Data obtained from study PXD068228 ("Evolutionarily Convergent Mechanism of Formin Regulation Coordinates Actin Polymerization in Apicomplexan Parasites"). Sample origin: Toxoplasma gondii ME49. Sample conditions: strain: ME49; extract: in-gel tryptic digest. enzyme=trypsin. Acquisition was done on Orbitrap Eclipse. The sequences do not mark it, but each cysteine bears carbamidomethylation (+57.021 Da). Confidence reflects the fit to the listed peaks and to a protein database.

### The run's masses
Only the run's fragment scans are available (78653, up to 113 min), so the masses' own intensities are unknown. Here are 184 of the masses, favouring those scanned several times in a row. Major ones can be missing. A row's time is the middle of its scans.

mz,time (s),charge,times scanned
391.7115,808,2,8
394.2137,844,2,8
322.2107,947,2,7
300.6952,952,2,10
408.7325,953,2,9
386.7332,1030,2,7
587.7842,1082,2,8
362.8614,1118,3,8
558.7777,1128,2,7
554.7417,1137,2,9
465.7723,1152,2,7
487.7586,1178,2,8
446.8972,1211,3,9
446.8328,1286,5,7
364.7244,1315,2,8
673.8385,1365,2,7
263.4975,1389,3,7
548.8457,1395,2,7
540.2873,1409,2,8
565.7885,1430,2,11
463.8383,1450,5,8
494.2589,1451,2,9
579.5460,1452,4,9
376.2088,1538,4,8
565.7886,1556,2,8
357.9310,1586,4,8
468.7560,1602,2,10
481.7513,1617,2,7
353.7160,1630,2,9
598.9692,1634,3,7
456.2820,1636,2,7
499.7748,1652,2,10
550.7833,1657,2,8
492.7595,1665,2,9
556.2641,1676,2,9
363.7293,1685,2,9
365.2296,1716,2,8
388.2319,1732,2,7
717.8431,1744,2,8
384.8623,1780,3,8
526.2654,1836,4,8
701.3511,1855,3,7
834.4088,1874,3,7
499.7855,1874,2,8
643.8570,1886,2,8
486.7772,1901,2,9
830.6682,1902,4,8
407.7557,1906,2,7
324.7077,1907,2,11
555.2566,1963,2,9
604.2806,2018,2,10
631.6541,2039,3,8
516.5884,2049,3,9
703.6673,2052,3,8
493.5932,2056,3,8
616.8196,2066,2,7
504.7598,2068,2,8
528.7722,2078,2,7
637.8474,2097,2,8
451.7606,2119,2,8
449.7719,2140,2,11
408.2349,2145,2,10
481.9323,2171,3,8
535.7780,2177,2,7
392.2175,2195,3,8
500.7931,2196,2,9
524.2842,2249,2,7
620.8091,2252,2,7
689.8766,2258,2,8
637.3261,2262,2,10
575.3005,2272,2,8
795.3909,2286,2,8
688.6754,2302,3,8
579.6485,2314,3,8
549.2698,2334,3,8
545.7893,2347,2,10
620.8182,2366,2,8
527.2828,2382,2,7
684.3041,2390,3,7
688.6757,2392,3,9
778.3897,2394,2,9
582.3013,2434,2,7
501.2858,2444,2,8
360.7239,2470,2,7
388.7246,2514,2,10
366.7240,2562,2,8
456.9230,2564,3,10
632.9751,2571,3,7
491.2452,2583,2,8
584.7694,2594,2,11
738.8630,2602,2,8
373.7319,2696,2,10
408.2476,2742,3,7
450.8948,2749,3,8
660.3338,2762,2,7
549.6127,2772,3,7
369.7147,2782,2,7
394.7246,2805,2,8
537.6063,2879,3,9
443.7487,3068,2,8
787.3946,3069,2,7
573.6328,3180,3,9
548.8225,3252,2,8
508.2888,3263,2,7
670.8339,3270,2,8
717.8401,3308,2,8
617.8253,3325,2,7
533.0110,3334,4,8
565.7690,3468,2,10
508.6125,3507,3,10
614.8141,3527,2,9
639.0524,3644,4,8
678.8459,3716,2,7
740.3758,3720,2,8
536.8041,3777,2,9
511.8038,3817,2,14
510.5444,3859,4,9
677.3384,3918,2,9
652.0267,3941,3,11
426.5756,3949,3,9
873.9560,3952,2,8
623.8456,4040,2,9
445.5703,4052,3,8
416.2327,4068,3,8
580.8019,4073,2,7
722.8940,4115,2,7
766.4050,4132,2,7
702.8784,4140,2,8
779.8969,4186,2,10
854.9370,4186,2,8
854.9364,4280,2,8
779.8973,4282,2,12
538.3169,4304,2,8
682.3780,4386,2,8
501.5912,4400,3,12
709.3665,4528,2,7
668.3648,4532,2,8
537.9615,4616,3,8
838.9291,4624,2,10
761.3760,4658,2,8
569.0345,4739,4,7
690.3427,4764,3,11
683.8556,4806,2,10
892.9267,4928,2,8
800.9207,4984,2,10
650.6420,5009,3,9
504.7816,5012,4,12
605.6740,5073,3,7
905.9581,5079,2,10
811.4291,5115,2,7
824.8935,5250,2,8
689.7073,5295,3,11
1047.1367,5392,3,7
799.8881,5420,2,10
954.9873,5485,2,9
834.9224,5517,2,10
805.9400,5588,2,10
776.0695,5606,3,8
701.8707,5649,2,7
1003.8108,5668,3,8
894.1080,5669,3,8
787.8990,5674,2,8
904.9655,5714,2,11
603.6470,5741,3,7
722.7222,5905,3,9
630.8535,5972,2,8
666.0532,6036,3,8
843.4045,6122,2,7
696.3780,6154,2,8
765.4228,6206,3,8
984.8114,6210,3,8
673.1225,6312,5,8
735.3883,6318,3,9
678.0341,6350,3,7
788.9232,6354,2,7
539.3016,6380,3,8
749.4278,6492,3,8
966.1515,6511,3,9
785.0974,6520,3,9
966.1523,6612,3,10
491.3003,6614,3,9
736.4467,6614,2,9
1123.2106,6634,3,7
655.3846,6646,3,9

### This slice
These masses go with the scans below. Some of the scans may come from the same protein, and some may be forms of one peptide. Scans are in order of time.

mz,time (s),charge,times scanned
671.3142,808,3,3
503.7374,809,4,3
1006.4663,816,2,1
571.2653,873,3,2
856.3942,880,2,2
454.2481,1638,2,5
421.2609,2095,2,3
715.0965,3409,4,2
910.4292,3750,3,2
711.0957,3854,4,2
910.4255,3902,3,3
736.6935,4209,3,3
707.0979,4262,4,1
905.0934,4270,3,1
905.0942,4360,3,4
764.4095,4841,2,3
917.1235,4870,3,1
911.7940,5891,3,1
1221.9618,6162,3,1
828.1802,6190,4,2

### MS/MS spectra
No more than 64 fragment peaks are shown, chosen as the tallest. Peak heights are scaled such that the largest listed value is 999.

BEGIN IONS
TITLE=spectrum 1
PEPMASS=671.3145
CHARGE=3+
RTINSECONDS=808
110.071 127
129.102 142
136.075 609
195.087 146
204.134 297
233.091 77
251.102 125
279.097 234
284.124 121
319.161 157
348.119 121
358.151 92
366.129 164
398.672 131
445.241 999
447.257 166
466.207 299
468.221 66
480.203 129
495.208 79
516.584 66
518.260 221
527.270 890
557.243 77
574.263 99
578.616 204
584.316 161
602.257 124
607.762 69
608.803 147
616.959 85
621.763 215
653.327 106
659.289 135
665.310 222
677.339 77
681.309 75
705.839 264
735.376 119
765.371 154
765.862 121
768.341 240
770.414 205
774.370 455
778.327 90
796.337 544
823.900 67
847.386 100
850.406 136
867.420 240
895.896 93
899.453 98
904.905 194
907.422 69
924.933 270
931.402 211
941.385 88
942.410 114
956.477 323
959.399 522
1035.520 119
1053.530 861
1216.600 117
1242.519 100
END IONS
Likeliest peptide: YDSVHGHYPGEVSHKDGK - high
Fragment annotation:
mz,ion
110.071,imm. H
129.102,y1-H2O
136.075,imm. Y
195.087,int(HG)
204.134,y2
251.102,a2
279.097,b2
284.124,int(PGE)
319.161,y3
348.119,b3-H2O
358.151,int(GHY)
366.129,b3
398.672,b7++
447.257,y4
468.221,int(SHKD)
480.203,b8++
495.208,int(HGHY)
518.260,y10-H2O++
527.270,y10++
557.243,b10++
574.263,a5
578.616,y16+++
584.316,y5
602.257,b5
608.803,y11++
616.959,y17+++
621.763,b11++
665.310,precursor-H2O+++
677.339,y12++
705.839,y13++
765.371,y14-H2O++
765.862,y14-NH3++
768.341,a7
770.414,y7
774.370,y14++
778.327,b7-H2O
796.337,b7
823.900,y15++
847.386,b15++
867.420,y16++
895.896,b16-H2O++
899.453,y8
904.905,b16++
924.933,y17++
931.402,a8
941.385,b8-H2O
956.477,y9
959.399,b8
1035.520,y10-H2O
1053.530,y10
1216.600,y11
1242.519,b11

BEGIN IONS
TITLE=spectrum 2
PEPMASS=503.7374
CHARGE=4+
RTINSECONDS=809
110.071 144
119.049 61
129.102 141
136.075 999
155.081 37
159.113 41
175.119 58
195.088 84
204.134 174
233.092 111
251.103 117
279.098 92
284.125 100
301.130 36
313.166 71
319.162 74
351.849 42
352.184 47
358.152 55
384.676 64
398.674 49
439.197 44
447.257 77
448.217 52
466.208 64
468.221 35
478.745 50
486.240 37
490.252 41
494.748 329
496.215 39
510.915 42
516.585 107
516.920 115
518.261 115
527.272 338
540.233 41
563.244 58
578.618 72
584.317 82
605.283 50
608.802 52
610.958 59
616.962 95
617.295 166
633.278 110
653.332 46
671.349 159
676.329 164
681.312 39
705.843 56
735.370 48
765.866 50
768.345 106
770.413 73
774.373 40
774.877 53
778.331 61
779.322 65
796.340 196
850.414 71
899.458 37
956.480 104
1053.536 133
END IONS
The same neutral mass as scan 1, at another charge and at about the same time. The peaks in common include that scan's y9, y10, y10++, y11++, y13++, y14++, y16+++ and y17+++.
Likeliest peptide: YDSVHGHYPGEVSHKDGK - high
Fragment annotation:
mz,ion
110.071,imm. H
129.102,y1-H2O
136.075,imm. Y
155.081,int(PG)
195.088,int(HG)
204.134,y2
251.103,a2
279.098,b2
284.125,int(PGE)
301.130,int(HY)
319.162,y3
351.849,y10+++
352.184,y10+++ M+1
358.152,int(GHY)
398.674,b7++
439.197,int(DSVH)
447.257,y4
468.221,int(SHKD)
478.745,y9++
516.585,y14+++
516.920,y14+++ M+1
518.261,y10-H2O++
527.272,y10++
578.618,y16+++
584.317,y5
608.802,y11++
616.962,y17+++
617.295,y17+++ M+1
653.332,y6-H2O
671.349,y6
705.843,y13++
765.866,y14-NH3++
768.345,a7
770.413,y7
774.373,y14++
774.877,y14++ M+1
778.331,b7-H2O
796.340,b7
899.458,y8
956.480,y9
1053.536,y10

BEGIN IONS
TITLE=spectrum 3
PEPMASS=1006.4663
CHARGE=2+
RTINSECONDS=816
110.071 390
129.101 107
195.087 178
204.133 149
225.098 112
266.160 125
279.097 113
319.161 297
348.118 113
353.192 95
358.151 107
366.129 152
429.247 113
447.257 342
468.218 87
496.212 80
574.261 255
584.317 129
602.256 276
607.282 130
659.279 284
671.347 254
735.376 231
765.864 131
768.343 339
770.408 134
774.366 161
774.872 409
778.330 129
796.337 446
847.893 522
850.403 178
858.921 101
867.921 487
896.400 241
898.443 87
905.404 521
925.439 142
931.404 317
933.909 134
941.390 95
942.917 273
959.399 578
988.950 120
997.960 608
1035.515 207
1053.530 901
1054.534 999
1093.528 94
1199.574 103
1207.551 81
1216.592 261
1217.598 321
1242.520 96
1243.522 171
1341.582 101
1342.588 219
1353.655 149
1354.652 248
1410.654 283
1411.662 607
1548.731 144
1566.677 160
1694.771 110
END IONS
Same neutral mass as scan 2, at another charge and at about the same time. Recurring here: that scan's y2, y3, y4, y5, y6, y7, y10 and y14++.
Likeliest peptide: YDSVHGHYPGEVSHKDGK - high
Fragment annotation:
mz,ion
110.071,imm. H
129.101,y1-H2O
195.087,int(HG)
204.133,y2
225.098,int(SH)
266.160,int(HK)
279.097,b2
319.161,y3
348.118,b3-H2O
353.192,int(SHK)
358.151,int(GHY)
366.129,b3
429.247,y4-H2O
447.257,y4
468.218,int(SHKD)
574.261,a5
584.317,y5
602.256,b5
607.282,int(PGEVSH)
659.279,b6
671.347,y6
765.864,y14-NH3++
768.343,a7
770.408,y7
774.366,y14++
778.330,b7-H2O
796.337,b7
931.404,a8
941.390,b8-H2O
959.399,b8
997.960,precursor-NH3++
1035.515,y10-H2O
1053.530,y10
1054.534,y10 M+1
1199.574,y11-NH3
1216.592,y11
1217.598,y11 M+1
1242.520,b11
1341.582,b12
1353.655,y12

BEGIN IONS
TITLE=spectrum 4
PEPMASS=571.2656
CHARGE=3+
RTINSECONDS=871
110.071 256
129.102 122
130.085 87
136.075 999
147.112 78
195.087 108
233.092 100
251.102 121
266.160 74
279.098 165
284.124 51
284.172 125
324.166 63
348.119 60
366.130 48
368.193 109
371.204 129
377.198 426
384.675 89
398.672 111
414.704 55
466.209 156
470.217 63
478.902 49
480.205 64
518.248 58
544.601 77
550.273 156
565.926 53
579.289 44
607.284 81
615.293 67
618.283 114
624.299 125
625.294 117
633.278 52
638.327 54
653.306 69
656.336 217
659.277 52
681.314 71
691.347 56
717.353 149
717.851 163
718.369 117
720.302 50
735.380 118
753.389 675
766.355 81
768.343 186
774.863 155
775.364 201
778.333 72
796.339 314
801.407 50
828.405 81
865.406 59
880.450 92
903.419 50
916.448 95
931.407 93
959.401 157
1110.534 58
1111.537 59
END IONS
Compared with scan 3, the neutral mass is about 300.14 Da lighter. Shared peaks include scan 3's b2, b3, b6, b7 and b8. Shifted by that mass: that scan's y4 to 147.112 (y1 here), y5 to 284.172 (y2 here), y6 to 371.204 (y3 here), y10 to 753.389 (y7 here), y11 to 916.448 (y8 here).
Likeliest peptide: YDSVHGHYPGEVSHK - high
Fragment annotation:
mz,ion
110.071,imm. H
129.102,y1-H2O
130.085,y1-NH3
136.075,imm. Y
147.112,y1
195.087,int(HG)
251.102,a2
266.160,y2-H2O
279.098,b2
284.124,int(PGE)
284.172,y2
324.166,int(SVH)
348.119,b3-H2O
366.130,b3
368.193,y7-H2O++
371.204,y3
377.198,y7++
398.672,b7++
480.205,b8++
607.284,int(PGEVSH)
615.293,y11-H2O++
624.299,y11++
638.327,y6-H2O
656.336,y6
659.277,b6
717.353,y13++
717.851,y13++ M+1
735.380,y7-H2O
753.389,y7
766.355,y14-NH3++
768.343,a7
774.863,y14++
775.364,y14++ M+1
778.333,b7-H2O
796.339,b7
916.448,y8
931.407,a8
959.401,b8
1110.534,y10
1111.537,y10 M+1

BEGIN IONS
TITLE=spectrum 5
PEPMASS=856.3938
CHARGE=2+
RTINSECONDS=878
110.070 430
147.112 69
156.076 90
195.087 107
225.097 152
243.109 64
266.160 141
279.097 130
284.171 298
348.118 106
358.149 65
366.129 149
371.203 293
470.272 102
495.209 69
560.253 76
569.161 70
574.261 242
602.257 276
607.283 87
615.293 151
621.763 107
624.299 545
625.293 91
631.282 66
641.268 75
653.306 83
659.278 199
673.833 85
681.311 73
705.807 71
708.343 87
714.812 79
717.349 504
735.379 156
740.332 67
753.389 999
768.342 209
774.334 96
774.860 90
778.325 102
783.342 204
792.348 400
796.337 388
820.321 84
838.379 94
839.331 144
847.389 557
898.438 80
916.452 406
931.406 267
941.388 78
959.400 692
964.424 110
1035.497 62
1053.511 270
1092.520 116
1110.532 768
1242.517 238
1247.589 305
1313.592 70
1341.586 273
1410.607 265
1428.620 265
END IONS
The same neutral mass as scan 4, at another charge and at about the same time. Shared peaks include scan 4's y2, y3, y7, y8, y10, y11++, y13++ and y14++.
Likeliest peptide: YDSVHGHYPGEVSHK - high
Fragment annotation:
mz,ion
110.070,imm. H
147.112,y1
195.087,int(HG)
225.097,int(SH)
266.160,y2-H2O
279.097,b2
284.171,y2
348.118,b3-H2O
358.149,int(GHY)
366.129,b3
371.203,y3
470.272,y4
495.209,int(HGHY)
574.261,a5
602.257,b5
607.283,int(PGEVSH)
615.293,y11-H2O++
621.763,b11++
624.299,y11++
631.282,a6
641.268,b6-H2O
659.278,b6
673.833,y12++
705.807,b13-H2O++
708.343,y13-H2O++
714.812,b13++
717.349,y13++
735.379,y7-H2O
753.389,y7
768.342,a7
774.334,b14-H2O++
774.860,y14++
778.325,b7-H2O
783.342,b14++
796.337,b7
847.389,precursor-H2O++
898.438,y8-H2O
916.452,y8
931.406,a8
941.388,b8-H2O
959.400,b8
1035.497,y9-H2O
1053.511,y9
1092.520,y10-H2O
1110.532,y10
1242.517,b11
1247.589,y11
1313.592,a12
1341.586,b12
1410.607,b13-H2O
1428.620,b13

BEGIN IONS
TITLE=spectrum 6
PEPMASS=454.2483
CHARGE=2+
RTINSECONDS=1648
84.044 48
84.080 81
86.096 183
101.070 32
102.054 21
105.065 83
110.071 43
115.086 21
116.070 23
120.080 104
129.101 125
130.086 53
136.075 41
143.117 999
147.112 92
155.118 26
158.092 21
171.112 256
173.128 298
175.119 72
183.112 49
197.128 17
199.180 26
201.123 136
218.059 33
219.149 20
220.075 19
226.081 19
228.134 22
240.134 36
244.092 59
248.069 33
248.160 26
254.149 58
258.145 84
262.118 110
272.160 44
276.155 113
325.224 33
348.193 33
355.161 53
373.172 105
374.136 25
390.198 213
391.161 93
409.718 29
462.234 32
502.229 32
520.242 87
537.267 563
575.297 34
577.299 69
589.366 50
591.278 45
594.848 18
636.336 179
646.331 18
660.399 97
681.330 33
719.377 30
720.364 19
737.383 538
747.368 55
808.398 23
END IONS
Likeliest peptide: AVTVFNEK - high
Fragment annotation:
mz,ion
84.044,imm. E-H2O
84.080,imm. K-NH3
102.054,imm. E
120.080,imm. F
129.101,y1-H2O
130.086,y1-NH3
143.117,a2
147.112,y1
171.112,b2
173.128,int(VT-CO)
183.112,int(VT-H2O)
201.123,int(VT)
226.081,int(NE-H2O)
244.092,int(NE)
254.149,b3-H2O
258.145,y2-H2O
262.118,int(FN)
272.160,b3
276.155,y2
348.193,int(TVF)
373.172,y3-NH3
390.198,y3
391.161,int(FNE)
462.234,int(TVFN)
520.242,y4-NH3
537.267,y4
636.336,y5
719.377,y6-H2O
737.383,y6

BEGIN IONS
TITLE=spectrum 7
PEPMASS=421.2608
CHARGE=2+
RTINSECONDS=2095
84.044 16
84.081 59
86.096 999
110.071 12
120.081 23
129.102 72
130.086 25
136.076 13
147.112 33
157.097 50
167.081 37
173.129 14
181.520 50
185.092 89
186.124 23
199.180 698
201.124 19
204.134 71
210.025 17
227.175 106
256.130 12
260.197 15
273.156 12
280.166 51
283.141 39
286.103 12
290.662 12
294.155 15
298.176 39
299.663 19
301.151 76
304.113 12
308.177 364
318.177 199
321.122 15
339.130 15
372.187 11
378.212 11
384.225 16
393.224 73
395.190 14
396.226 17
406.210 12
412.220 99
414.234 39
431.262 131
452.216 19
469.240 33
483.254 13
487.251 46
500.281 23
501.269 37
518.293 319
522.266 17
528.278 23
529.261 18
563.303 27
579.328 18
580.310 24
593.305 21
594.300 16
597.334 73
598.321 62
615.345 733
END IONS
Likeliest peptide: IIPSLNGK - high
Fragment annotation:
mz,ion
84.081,imm. K-NH3
86.096,imm. L/I
129.102,y1-H2O
130.086,y1-NH3
147.112,y1
157.097,int(PS-CO)
167.081,int(PS-H2O)
173.129,int(SL-CO)
185.092,int(PS)
186.124,y2-H2O
199.180,a2
201.124,int(SL)
204.134,y2
227.175,b2
280.166,int(IPS-H2O)
298.176,int(IPS)
299.663,y6-NH3++
301.151,y3-NH3
308.177,y6++
318.177,y3
372.187,int(SLNG)
412.220,int(PSLN)
414.234,y4-NH3
431.262,y4
469.240,int(PSLNG)
500.281,y5-H2O
501.269,y5-NH3
518.293,y5
597.334,y6-H2O
598.321,y6-NH3
615.345,y6

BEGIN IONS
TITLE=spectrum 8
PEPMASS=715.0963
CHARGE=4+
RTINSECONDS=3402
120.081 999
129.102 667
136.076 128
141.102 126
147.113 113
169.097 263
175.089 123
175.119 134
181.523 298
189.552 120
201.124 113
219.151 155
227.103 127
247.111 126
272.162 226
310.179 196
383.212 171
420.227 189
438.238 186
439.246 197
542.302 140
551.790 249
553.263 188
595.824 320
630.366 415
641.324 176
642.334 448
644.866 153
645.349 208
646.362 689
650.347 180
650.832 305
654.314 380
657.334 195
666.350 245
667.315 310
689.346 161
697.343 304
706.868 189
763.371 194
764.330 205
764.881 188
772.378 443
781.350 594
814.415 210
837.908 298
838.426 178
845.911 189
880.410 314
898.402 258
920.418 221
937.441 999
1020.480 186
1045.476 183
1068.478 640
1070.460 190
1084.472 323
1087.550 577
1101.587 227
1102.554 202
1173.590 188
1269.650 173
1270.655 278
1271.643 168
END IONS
Likeliest peptide: KVIM(+15.99)SAPPKDDTPM(+15.99)FVMGVNNDQYK - fairly high
Fragment annotation:
mz,ion
120.081,imm. F
129.102,y1-H2O
136.076,imm. Y
141.102,int(AP-CO)
147.113,y1
169.097,int(AP)
310.179,y2
420.227,y3-H2O
438.238,y3
542.302,b10++
553.263,y4
641.324,b12-H2O++
646.362,b6
650.347,b12++
654.314,int(PPKDDT)
667.315,y5
763.371,b14-H2O++
764.330,y6-NH3
772.378,b14++
781.350,y6
845.911,b15++
880.410,y7
920.418,y8-NH3
937.441,y8
1068.478,y9

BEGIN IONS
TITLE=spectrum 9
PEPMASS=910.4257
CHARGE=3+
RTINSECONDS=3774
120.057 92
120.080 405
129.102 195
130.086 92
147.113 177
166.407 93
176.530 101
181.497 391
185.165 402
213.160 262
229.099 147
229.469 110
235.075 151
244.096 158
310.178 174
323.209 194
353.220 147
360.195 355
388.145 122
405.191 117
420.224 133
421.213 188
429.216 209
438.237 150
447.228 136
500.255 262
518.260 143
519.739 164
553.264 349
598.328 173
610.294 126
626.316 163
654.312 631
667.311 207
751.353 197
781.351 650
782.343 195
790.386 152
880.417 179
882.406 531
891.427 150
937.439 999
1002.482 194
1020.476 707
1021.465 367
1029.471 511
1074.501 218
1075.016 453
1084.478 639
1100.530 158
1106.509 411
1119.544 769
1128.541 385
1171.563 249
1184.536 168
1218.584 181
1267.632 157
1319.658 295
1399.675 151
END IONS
Relative to scan 8, the neutral mass is about 128.10 Da lighter. The peaks in common include that scan's y1, y2, y3, y4, y5, y6, y7 and y8. Shifted by that mass: that scan's b6 to 518.260 (b5 here).
Likeliest peptide: VIM(+15.99)SAPPKDDTPMFVM(+15.99)GVNNDQYK - high
Fragment annotation:
mz,ion
120.080,imm. F
129.102,y1-H2O
130.086,y1-NH3
147.113,y1
185.165,a2
213.160,b2
229.099,int(PM)
235.075,int(M(+15.99)S)
310.178,y2
323.209,int(PPK)
360.195,b3
420.224,y3-H2O
421.213,y3-NH3
429.216,b4-H2O
438.237,y3
447.228,b4
500.255,b5-H2O
518.260,b5
553.264,y4
654.312,int(PPKDDT)
667.311,y5
781.351,y6
880.417,y7
937.439,y8
1020.476,y9-CH4SO
1084.478,y9
1106.509,y19++
1119.544,y10-CH4SO
1171.563,b11
1399.675,b13

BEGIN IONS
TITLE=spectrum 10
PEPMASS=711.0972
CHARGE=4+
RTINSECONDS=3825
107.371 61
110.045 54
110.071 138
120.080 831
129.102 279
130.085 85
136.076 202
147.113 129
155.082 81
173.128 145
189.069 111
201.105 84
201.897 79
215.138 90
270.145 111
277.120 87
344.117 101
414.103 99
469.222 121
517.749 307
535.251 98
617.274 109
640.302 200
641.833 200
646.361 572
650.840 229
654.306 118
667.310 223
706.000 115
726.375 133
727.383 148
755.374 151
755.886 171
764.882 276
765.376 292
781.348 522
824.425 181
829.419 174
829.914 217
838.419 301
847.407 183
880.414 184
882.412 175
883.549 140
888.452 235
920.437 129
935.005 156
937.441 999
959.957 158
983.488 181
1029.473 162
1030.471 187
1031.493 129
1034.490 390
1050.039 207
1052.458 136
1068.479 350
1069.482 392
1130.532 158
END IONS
Relative to scan 8, this peptide measures about 16.00 Da lighter. Recurring here: that scan's b6, y1, y5, y6, y7, y8 and y9.
Likeliest peptide: KVIM(+15.99)SAPPKDDTPMFVMGVNNDQYK - fairly high
Fragment annotation:
mz,ion
120.080,imm. F
129.102,y1-H2O
130.085,y1-NH3
136.076,imm. Y
147.113,y1
469.222,y8++
535.251,y4-H2O
646.361,b6
654.306,y23++++
667.310,y5
726.375,b7-NH3
755.374,b14-H2O++
781.348,y6
880.414,y7
937.441,y8
1068.479,y9
1069.482,y9 M+1

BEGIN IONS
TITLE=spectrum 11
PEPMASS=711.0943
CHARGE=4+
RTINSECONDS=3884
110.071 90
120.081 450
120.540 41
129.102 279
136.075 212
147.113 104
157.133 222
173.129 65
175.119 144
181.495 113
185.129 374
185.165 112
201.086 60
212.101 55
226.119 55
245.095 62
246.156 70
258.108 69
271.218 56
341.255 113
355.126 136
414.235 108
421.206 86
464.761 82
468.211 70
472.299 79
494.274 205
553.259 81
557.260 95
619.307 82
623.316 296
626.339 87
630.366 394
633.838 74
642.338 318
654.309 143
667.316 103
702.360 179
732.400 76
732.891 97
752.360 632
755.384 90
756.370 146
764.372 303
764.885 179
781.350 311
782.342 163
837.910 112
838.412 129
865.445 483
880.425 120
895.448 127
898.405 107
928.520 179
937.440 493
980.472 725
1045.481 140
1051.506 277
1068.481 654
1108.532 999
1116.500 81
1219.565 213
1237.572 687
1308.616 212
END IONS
Same precursor as scan 10. A modification may sit on another residue here, which would move the fragments between the two sites. Shared peaks include scan 10's y1, y5, y6, y7, y8, y9 and y23++++.
Likeliest peptide: KVIMSAPPKDDTPM(+15.99)FVMGVNNDQYK - high
Fragment annotation:
mz,ion
120.081,imm. F
129.102,y1-H2O
136.075,imm. Y
147.113,y1
341.255,b3
421.206,y3-NH3
472.299,b4
553.259,y4
557.260,int(PKDDT)
630.366,b6
642.338,b12++
654.309,y23++++
667.316,y5
755.384,b14-H2O++
764.372,b14++
781.350,y6
837.910,b15++
838.412,b15++ M+1
880.425,y7
937.440,y8
1068.481,y9

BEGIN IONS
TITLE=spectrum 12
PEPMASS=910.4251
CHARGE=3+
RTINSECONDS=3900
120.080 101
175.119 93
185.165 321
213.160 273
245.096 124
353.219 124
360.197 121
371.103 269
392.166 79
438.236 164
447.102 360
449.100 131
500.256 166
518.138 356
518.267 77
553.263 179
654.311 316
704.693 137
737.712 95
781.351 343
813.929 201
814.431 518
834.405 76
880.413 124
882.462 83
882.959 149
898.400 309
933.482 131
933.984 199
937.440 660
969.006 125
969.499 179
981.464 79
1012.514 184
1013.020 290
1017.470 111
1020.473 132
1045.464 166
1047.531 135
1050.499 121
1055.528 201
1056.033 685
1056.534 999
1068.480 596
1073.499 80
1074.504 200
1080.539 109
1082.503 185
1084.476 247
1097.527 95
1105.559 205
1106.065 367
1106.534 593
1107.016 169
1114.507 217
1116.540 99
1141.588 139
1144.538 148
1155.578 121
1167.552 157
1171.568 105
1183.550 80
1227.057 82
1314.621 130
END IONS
Same precursor as scan 9, but 2 min later. A modification may sit on another residue here, which would move the fragments between the two sites. Shared peaks include that scan's b3, b5, b11, y3, y4, y6, y7 and y8.
Likeliest peptide: VIM(+15.99)SAPPKDDTPM(+15.99)FVMGVNNDQYK - high
Fragment annotation:
mz,ion
120.080,imm. F
185.165,a2
213.160,b2
360.197,b3
392.166,int(PM(+15.99)F)
438.236,y3
500.256,b5-H2O
518.267,b5
553.263,y4
654.311,int(PPKDDT)
781.351,y6
880.413,y7
937.440,y8
1068.480,y9
1167.552,y10
1171.568,b11
1314.621,y11

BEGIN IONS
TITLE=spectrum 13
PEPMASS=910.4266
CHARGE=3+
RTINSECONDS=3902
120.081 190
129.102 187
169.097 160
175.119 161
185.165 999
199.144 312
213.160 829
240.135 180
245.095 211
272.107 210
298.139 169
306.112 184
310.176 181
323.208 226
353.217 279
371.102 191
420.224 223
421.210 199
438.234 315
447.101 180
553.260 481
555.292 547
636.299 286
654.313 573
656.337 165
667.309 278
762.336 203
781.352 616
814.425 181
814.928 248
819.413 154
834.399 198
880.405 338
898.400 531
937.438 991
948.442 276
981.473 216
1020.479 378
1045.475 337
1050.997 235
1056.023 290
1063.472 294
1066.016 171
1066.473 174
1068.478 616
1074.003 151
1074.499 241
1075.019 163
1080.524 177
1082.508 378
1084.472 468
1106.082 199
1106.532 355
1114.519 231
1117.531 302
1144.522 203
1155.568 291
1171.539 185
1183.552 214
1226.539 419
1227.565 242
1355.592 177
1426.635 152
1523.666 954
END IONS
Same precursor as scan 9, but 2 min later. A modification may sit on another residue here, which would move the fragments between the two sites. Recurring here: scan 9's y2, y3, y4, y5, y6, y7, y8 and y9.
Likeliest peptide: VIMSAPPKDDTPM(+15.99)FVM(+15.99)GVNNDQYK - high
Fragment annotation:
mz,ion
120.081,imm. F
129.102,y1-H2O
185.165,a2
213.160,b2
310.176,y2
323.208,int(PPK)
420.224,y3-H2O
421.210,y3-NH3
438.234,y3
553.260,y4
654.313,int(PPKDDT)
667.309,y5
781.352,y6
880.405,y7
937.438,y8
1020.479,y9-CH4SO
1066.473,y9-H2O
1082.508,y19-CH4SO++
1084.472,y9
1114.519,y19++
1155.568,b11
1183.552,y10
Probably co-isolated: VVVPAEYDEYTPPEGR (2+), giving y1 175.119, b2 199.144, y5 555.292, y6 656.337, y8 948.442, y9 1063.472, y10 1226.539, y13 1523.666

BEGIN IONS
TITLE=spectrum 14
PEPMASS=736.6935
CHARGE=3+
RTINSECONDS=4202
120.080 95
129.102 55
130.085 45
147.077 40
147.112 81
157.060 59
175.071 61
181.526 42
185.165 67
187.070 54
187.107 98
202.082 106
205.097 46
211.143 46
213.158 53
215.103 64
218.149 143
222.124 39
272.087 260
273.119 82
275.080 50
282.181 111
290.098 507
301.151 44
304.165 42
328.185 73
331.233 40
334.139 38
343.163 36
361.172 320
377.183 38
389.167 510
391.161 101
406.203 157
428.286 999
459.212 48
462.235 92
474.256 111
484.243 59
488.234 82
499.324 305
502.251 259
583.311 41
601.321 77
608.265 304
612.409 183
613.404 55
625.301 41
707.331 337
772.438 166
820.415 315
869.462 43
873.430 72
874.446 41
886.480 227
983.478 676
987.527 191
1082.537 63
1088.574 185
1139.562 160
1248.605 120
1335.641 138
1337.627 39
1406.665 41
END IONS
Likeliest peptide: SSDVIVSNASCTTNCLAPLAK - high
Fragment annotation:
mz,ion
129.102,y1-H2O
130.085,y1-NH3
147.077,a2
147.112,y1
157.060,b2-H2O
175.071,b2
185.165,int(VI-CO)
187.107,int(VS)
202.082,int(SN)
211.143,int(PL)
213.158,int(VI)
215.103,int(DV)
218.149,y2
272.087,b3-H2O
273.119,int(SNA)
275.080,int(NC)
282.181,int(LAP)
290.098,b3
301.151,int(VSN)
328.185,int(DVI)
331.233,y3
361.172,a4
389.167,b4
428.286,y4
474.256,a5
484.243,b5-H2O
499.324,y5
502.251,b5
583.311,b6-H2O
601.321,b6
612.409,y6
772.438,y7
873.430,b9
886.480,y8
987.527,y9
1088.574,y10
1248.605,y11
1335.641,y12
1406.665,y13

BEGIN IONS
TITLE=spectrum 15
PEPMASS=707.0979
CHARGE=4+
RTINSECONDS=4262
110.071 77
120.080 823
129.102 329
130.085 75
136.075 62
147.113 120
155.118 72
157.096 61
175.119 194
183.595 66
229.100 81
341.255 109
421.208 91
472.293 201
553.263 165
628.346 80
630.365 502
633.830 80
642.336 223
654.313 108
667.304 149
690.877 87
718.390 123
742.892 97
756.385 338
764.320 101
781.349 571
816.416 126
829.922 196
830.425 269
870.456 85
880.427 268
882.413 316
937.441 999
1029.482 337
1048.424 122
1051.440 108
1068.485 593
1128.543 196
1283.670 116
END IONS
Compared with scan 11, this peptide measures about 15.99 Da lighter. Recurring here: scan 11's b12++, y1, y4, y5, y6, y7, y8 and y9. Shifted by that mass, divided by the ion's charge: scan 11's b14++ to 756.385, b15++ to 829.922.
Likeliest peptide: KVIMSAPPKDDTPMFVMGVNNDQYK - high
Fragment annotation:
mz,ion
120.080,imm. F
129.102,y1-H2O
130.085,y1-NH3
136.075,imm. Y
147.113,y1
157.096,int(GV)
229.100,int(PM)
341.255,b3
421.208,y3-NH3
472.293,b4
553.263,y4
630.365,b6
633.830,b12-NH3++
642.336,b12++
654.313,int(PPKDDT)
667.304,y5
756.385,b14++
764.320,y6-NH3
781.349,y6
829.922,b15++
830.425,b15++ M+1
870.456,b16-H2O++
880.427,y7
937.441,y8
1068.485,y9
1128.543,b21-NH3++
1283.670,b12

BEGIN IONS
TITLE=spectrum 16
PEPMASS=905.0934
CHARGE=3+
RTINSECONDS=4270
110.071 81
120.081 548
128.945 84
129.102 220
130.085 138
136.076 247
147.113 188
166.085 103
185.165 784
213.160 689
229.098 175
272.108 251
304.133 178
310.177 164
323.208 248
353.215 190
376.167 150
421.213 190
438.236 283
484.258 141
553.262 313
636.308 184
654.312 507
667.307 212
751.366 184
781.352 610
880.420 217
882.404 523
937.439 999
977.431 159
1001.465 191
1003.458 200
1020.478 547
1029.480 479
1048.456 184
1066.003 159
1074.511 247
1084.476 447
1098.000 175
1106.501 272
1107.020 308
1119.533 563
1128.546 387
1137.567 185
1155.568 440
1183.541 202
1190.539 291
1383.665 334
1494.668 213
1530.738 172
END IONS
Against scan 12, this peptide measures about 16.00 Da lighter. The peaks in common include that scan's b2, y3, y4, y6, y7 and y8. Moved by the same mass: that scan's b11 to 1155.568.
Likeliest peptide: VIMSAPPKDDTPMFVM(+15.99)GVNNDQYK - high
Fragment annotation:
mz,ion
120.081,imm. F
129.102,y1-H2O
130.085,y1-NH3
136.076,imm. Y
147.113,y1
185.165,a2
213.160,b2
304.133,int(VM(+15.99)G)
310.177,y2
323.208,int(PPK)
376.167,int(PMF)
421.213,y3-NH3
438.236,y3
484.258,b5-H2O
553.262,y4
654.312,int(PPKDDT)
667.307,y5
781.352,y6
880.420,y7
937.439,y8
1020.478,y9-CH4SO
1074.511,y19-CH4SO++
1084.476,y9
1098.000,y19-NH3++
1106.501,y19++
1137.567,b11-H2O
1155.568,b11
1183.541,y10
1383.665,b13
1530.738,b14

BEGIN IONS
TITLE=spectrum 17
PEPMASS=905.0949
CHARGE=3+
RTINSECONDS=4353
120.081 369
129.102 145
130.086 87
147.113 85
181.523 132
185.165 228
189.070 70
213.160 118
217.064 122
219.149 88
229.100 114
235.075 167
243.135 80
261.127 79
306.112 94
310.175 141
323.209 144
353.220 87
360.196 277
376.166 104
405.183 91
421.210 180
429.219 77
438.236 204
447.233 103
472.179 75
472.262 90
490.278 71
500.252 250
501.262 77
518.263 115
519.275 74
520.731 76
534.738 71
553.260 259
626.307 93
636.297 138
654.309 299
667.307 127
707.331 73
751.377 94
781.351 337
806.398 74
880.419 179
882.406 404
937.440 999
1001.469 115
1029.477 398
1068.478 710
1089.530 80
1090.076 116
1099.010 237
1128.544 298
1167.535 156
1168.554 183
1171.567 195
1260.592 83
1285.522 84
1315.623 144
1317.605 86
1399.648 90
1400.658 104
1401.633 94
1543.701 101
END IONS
Same precursor as scan 16. A modification may sit on another residue here, which would move the fragments between the two sites. Recurring here: scan 16's y1, y2, y3, y4, y5, y6, y7 and y8.
Likeliest peptide: VIM(+15.99)SAPPKDDTPMFVMGVNNDQYK - high
Fragment annotation:
mz,ion
120.081,imm. F
129.102,y1-H2O
130.086,y1-NH3
147.113,y1
185.165,a2
189.070,int(MG)
213.160,b2
217.064,int(M(+15.99)S-H2O)
229.100,int(PM)
235.075,int(M(+15.99)S)
261.127,int(IM(+15.99))
306.112,int(M(+15.99)SA)
310.175,y2
323.209,int(PPK)
360.196,b3
421.210,y3-NH3
429.219,b4-H2O
438.236,y3
447.233,b4
472.179,int(NNDQ)
500.252,b5-H2O
518.263,b5
534.738,y9++
553.260,y4
626.307,b12-NH3++
654.309,int(PPKDDT)
667.307,y5
781.351,y6
880.419,y7
937.440,y8
1001.469,y17++
1068.478,y9
1167.535,y10
1168.554,y21-H2O++
1171.567,b11
1399.648,b13
1400.658,b13 M+1

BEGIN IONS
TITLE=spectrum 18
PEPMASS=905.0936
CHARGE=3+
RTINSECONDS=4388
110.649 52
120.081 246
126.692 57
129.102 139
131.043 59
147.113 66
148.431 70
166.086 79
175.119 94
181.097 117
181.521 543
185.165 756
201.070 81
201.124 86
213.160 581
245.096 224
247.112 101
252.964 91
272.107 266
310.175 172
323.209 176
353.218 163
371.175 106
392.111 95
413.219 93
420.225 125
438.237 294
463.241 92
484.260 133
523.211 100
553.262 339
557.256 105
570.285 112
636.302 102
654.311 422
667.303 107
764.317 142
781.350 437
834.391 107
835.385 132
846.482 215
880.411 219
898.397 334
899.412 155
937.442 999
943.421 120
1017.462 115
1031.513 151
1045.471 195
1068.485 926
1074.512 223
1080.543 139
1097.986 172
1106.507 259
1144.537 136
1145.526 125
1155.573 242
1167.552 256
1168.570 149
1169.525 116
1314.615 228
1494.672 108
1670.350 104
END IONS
Same precursor as scan 16, but 2 min later. A modification may sit on another residue here, which would move the fragments between the two sites. The peaks in common include that scan's y2, y3, y4, y5, y6, y7, y8 and y19++.
Likeliest peptide: VIMSAPPKDDTPM(+15.99)FVMGVNNDQYK - high
Fragment annotation:
mz,ion
120.081,imm. F
129.102,y1-H2O
147.113,y1
185.165,a2
213.160,b2
245.096,int(PM(+15.99))
310.175,y2
323.209,int(PPK)
413.219,b4-H2O
420.225,y3-H2O
438.237,y3
484.260,b5-H2O
553.262,y4
557.256,int(PKDDT)
654.311,int(PPKDDT)
667.303,y5
764.317,y6-NH3
781.350,y6
880.411,y7
899.412,precursor-NH3+++
937.442,y8
1068.485,y9
1074.512,y19-CH4SO++
1097.986,y19-NH3++
1106.507,y19++
1155.573,b11
1167.552,y10
1314.615,y11

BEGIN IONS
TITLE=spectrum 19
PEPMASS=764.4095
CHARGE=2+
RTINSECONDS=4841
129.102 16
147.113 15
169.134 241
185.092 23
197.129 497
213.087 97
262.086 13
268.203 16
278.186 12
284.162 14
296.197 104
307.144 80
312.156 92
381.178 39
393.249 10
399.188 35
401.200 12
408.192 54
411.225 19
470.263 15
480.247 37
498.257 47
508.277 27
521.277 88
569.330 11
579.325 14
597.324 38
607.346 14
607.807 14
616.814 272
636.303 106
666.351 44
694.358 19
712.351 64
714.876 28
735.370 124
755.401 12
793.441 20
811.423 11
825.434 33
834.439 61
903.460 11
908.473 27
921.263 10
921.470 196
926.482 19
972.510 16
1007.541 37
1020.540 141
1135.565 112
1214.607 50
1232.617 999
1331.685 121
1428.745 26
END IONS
Likeliest peptide: VPVPDVSVVDLTCK - high
Fragment annotation:
mz,ion
129.102,y1-H2O
147.113,y1
169.134,a2
185.092,int(PD-CO)
197.129,b2
213.087,int(PD)
262.086,int(TC)
268.203,a3
278.186,b3-H2O
296.197,b3
307.144,y2
312.156,int(VPD)
393.249,b4
399.188,int(PDVS)
408.192,y3
411.225,int(VPDV)
498.257,int(PDVSV)
508.277,b5
521.277,y4
597.324,int(PDVSVV)
607.346,b6
607.807,y11-H2O++
616.814,y11++
636.303,y5
666.351,y12++
714.876,y13++
735.370,y6
755.401,precursor-H2O++
793.441,b8
834.439,y7
903.460,y8-H2O
921.470,y8
1007.541,b10
1020.540,y9
1135.565,y10
1214.607,y11-H2O
1232.617,y11
1331.685,y12
1428.745,y13

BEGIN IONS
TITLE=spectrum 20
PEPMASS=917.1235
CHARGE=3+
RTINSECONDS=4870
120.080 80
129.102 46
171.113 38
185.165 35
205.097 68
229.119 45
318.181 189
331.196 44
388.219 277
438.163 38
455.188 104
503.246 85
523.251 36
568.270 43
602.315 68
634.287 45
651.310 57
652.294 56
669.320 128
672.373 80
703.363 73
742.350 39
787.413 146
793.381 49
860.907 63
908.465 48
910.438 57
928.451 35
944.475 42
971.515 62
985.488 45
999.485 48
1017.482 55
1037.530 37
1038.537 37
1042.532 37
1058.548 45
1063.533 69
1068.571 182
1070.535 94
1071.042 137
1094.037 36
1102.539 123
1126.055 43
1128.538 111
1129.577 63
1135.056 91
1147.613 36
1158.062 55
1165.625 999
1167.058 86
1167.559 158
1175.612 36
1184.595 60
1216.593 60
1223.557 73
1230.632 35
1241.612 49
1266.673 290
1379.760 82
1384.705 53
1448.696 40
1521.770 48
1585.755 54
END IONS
Likeliest peptide: FGIVEGLM(+15.99)TTVHAM(+15.99)TANQLTVDGPSK - high
Fragment annotation:
mz,ion
120.080,imm. F
129.102,y1-H2O
205.097,b2
318.181,b3
331.196,y3
388.219,y4
503.246,y5
602.315,y6
703.363,y7
793.381,y15++
985.488,y19-CH4SO++
1017.482,y19++
1058.548,y10
1070.535,y21-CH4SO++
1071.042,y21-CH4SO++ M+1
1102.539,y21++
1129.577,y11
1135.056,y22-CH4SO++
1158.062,y22-H2O++
1167.058,y22++
1167.559,y22++ M+1
1184.595,y23-CH4SO++
1216.593,y23++
1230.632,y12
1384.705,y14-CH4SO
1448.696,y14
1521.770,y15-CH4SO
1585.755,y15

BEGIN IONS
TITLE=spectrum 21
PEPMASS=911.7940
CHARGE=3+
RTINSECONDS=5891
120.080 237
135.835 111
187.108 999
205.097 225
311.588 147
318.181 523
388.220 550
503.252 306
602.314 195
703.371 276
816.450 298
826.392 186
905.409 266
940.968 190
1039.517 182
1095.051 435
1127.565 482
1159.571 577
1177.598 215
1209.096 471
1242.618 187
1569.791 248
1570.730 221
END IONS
Compared with scan 20, this peptide measures about 15.99 Da lighter. The peaks in common include scan 20's b2, b3, y4, y5, y6 and y7. Moved by the same mass: scan 20's y15 to 1569.791.
Likeliest peptide: FGIVEGLM(+15.99)TTVHAMTANQLTVDGPSK - low; FGIVEGLMTTVHAM(+15.99)TANQLTVDGPSK - very low
Too few site-determining ions to place the modification firmly.
Fragment annotation for the leading candidate:
mz,ion
120.080,imm. F
205.097,b2
318.181,b3
388.220,y4
503.252,y5
602.314,y6
703.371,y7
816.450,y8
1569.791,y15

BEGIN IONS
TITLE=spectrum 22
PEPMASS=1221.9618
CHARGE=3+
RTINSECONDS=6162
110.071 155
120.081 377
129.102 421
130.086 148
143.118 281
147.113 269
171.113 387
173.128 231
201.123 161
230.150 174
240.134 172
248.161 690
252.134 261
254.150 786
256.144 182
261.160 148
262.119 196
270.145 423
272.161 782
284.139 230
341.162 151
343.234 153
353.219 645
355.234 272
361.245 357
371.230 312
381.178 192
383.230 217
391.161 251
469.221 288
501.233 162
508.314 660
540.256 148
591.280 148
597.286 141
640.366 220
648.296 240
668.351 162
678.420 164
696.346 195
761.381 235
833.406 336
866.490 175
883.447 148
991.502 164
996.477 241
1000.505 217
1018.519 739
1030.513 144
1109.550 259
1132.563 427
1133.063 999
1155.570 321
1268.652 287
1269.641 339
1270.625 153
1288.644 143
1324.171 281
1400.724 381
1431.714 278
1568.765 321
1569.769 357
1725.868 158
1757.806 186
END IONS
Relative to scan 6, the neutral mass is about 2756.38 Da heavier. Recurring here: that scan's b2, b3 and y1.
Likeliest peptide: AVTVFNEKEPTAIPWGQAGVHYICESTGIFLTK - high
Fragment annotation:
mz,ion
110.071,imm. H
120.081,imm. F
129.102,y1-H2O
130.086,y1-NH3
143.118,a2
147.113,y1
171.113,b2
173.128,int(VT-CO)
201.123,int(VT)
230.150,y2-H2O
248.161,y2
252.134,int(PTA-H2O)
254.150,b3-H2O
256.144,int(PW-CO)
261.160,int(IF)
262.119,int(FN)
270.145,int(PTA)
272.161,b3
284.139,int(PW)
341.162,int(PWG)
343.234,y3-H2O
353.219,b4-H2O
361.245,y3
371.230,b4
383.230,int(PTAI)
391.161,int(FNE)
469.221,int(PWGQ)
501.233,int(NEKE)
508.314,y4
540.256,int(PWGQA)
678.420,y6
761.381,b7
866.490,y8
1000.505,b9-H2O
1018.519,b9
1132.563,y20++
1133.063,y20++ M+1
1155.570,y10
1268.652,y11
1269.641,b12-H2O
1270.625,b12-NH3
1400.724,b13
1431.714,y12
1568.765,y13
1569.769,b29-H2O++

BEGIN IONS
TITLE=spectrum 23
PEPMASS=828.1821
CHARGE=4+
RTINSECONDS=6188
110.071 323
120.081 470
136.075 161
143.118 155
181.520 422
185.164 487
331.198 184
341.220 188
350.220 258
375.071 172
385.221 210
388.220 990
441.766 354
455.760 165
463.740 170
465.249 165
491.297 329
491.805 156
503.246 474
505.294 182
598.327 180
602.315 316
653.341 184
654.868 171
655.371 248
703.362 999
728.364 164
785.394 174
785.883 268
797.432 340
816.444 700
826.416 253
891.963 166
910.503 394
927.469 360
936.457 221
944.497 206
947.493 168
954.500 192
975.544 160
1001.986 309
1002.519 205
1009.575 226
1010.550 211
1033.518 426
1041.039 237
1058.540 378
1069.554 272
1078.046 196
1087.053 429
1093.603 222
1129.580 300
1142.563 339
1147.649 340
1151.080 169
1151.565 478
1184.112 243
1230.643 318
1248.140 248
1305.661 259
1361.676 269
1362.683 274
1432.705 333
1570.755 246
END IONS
Against scan 20, this peptide measures about 560.35 Da heavier. Recurring here: scan 20's y3, y4, y5, y6, y7, y10, y11 and y12.
Likeliest peptide: IVHDKFGIVEGLMTTVHAMTANQLTVDGPSK - high
Fragment annotation:
mz,ion
110.071,imm. H
120.081,imm. F
185.164,a2
331.198,y3
350.220,b3
388.220,y4
455.760,b8++
465.249,b4
503.246,y5
505.294,b9++
598.327,b11++
602.315,y6
654.868,b12++
655.371,b12++ M+1
703.362,y7
785.394,y15++
797.432,b7
816.444,y8
826.416,y16-NH3++
910.503,b8
927.469,y9-NH3
944.497,y9
1009.575,b9
1058.540,y10
1078.046,y21-NH3++
1129.580,y11
1142.563,y22-NH3++
1151.080,y22++
1230.643,y12
1248.140,y24-H2O++
1361.676,y13
1362.683,y13 M+1
1432.705,y14

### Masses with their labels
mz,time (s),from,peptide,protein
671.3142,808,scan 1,YDSVHGHYPGEVSHKDGK,GAPDH1
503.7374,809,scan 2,YDSVHGHYPGEVSHKDGK,GAPDH1
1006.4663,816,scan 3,YDSVHGHYPGEVSHKDGK,GAPDH1
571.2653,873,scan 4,YDSVHGHYPGEVSHK,GAPDH1
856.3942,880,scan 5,YDSVHGHYPGEVSHK,GAPDH1
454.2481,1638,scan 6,AVTVFNEK,GAPDH1
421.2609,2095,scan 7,IIPSLNGK,GAPDH1
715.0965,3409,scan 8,KVIM(+15.99)SAPPKDDTPM(+15.99)FVMGVNNDQYK,GAPDH1
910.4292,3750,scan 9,VIM(+15.99)SAPPKDDTPMFVM(+15.99)GVNNDQYK,GAPDH1
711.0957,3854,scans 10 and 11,KVIMSAPPKDDTPM(+15.99)FVMGVNNDQYK,GAPDH1
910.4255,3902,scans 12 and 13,VIM(+15.99)SAPPKDDTPM(+15.99)FVMGVNNDQYK,GAPDH1
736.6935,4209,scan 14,SSDVIVSNASCTTNCLAPLAK,GAPDH1
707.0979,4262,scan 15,KVIMSAPPKDDTPMFVMGVNNDQYK,GAPDH1
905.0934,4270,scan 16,VIMSAPPKDDTPMFVM(+15.99)GVNNDQYK,GAPDH1
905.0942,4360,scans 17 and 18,VIM(+15.99)SAPPKDDTPMFVMGVNNDQYK,GAPDH1
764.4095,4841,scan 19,VPVPDVSVVDLTCK,GAPDH1
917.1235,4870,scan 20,FGIVEGLM(+15.99)TTVHAM(+15.99)TANQLTVDGPSK,GAPDH1
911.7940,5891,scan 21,FGIVEGLM(+15.99)TTVHAMTANQLTVDGPSK (site uncertain),GAPDH1
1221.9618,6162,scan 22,AVTVFNEKEPTAIPWGQAGVHYICESTGIFLTK,GAPDH1
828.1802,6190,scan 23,IVHDKFGIVEGLMTTVHAMTANQLTVDGPSK,GAPDH1

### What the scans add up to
- Scans 1, 2, 3, 4, 5, 6, 7, 8, 9, 10, 11, 12, 13, 14, 15, 16, 17, 18, 19, 20, 21, 22 and 23: 11 peptides of Glyceraldehyde-3-phosphate dehydrogenase (GAPDH1, A0A125YJ40). These scans cover residues 197-214, 221-253, 266-342, 371-378 and 386-399 of its 489 residues.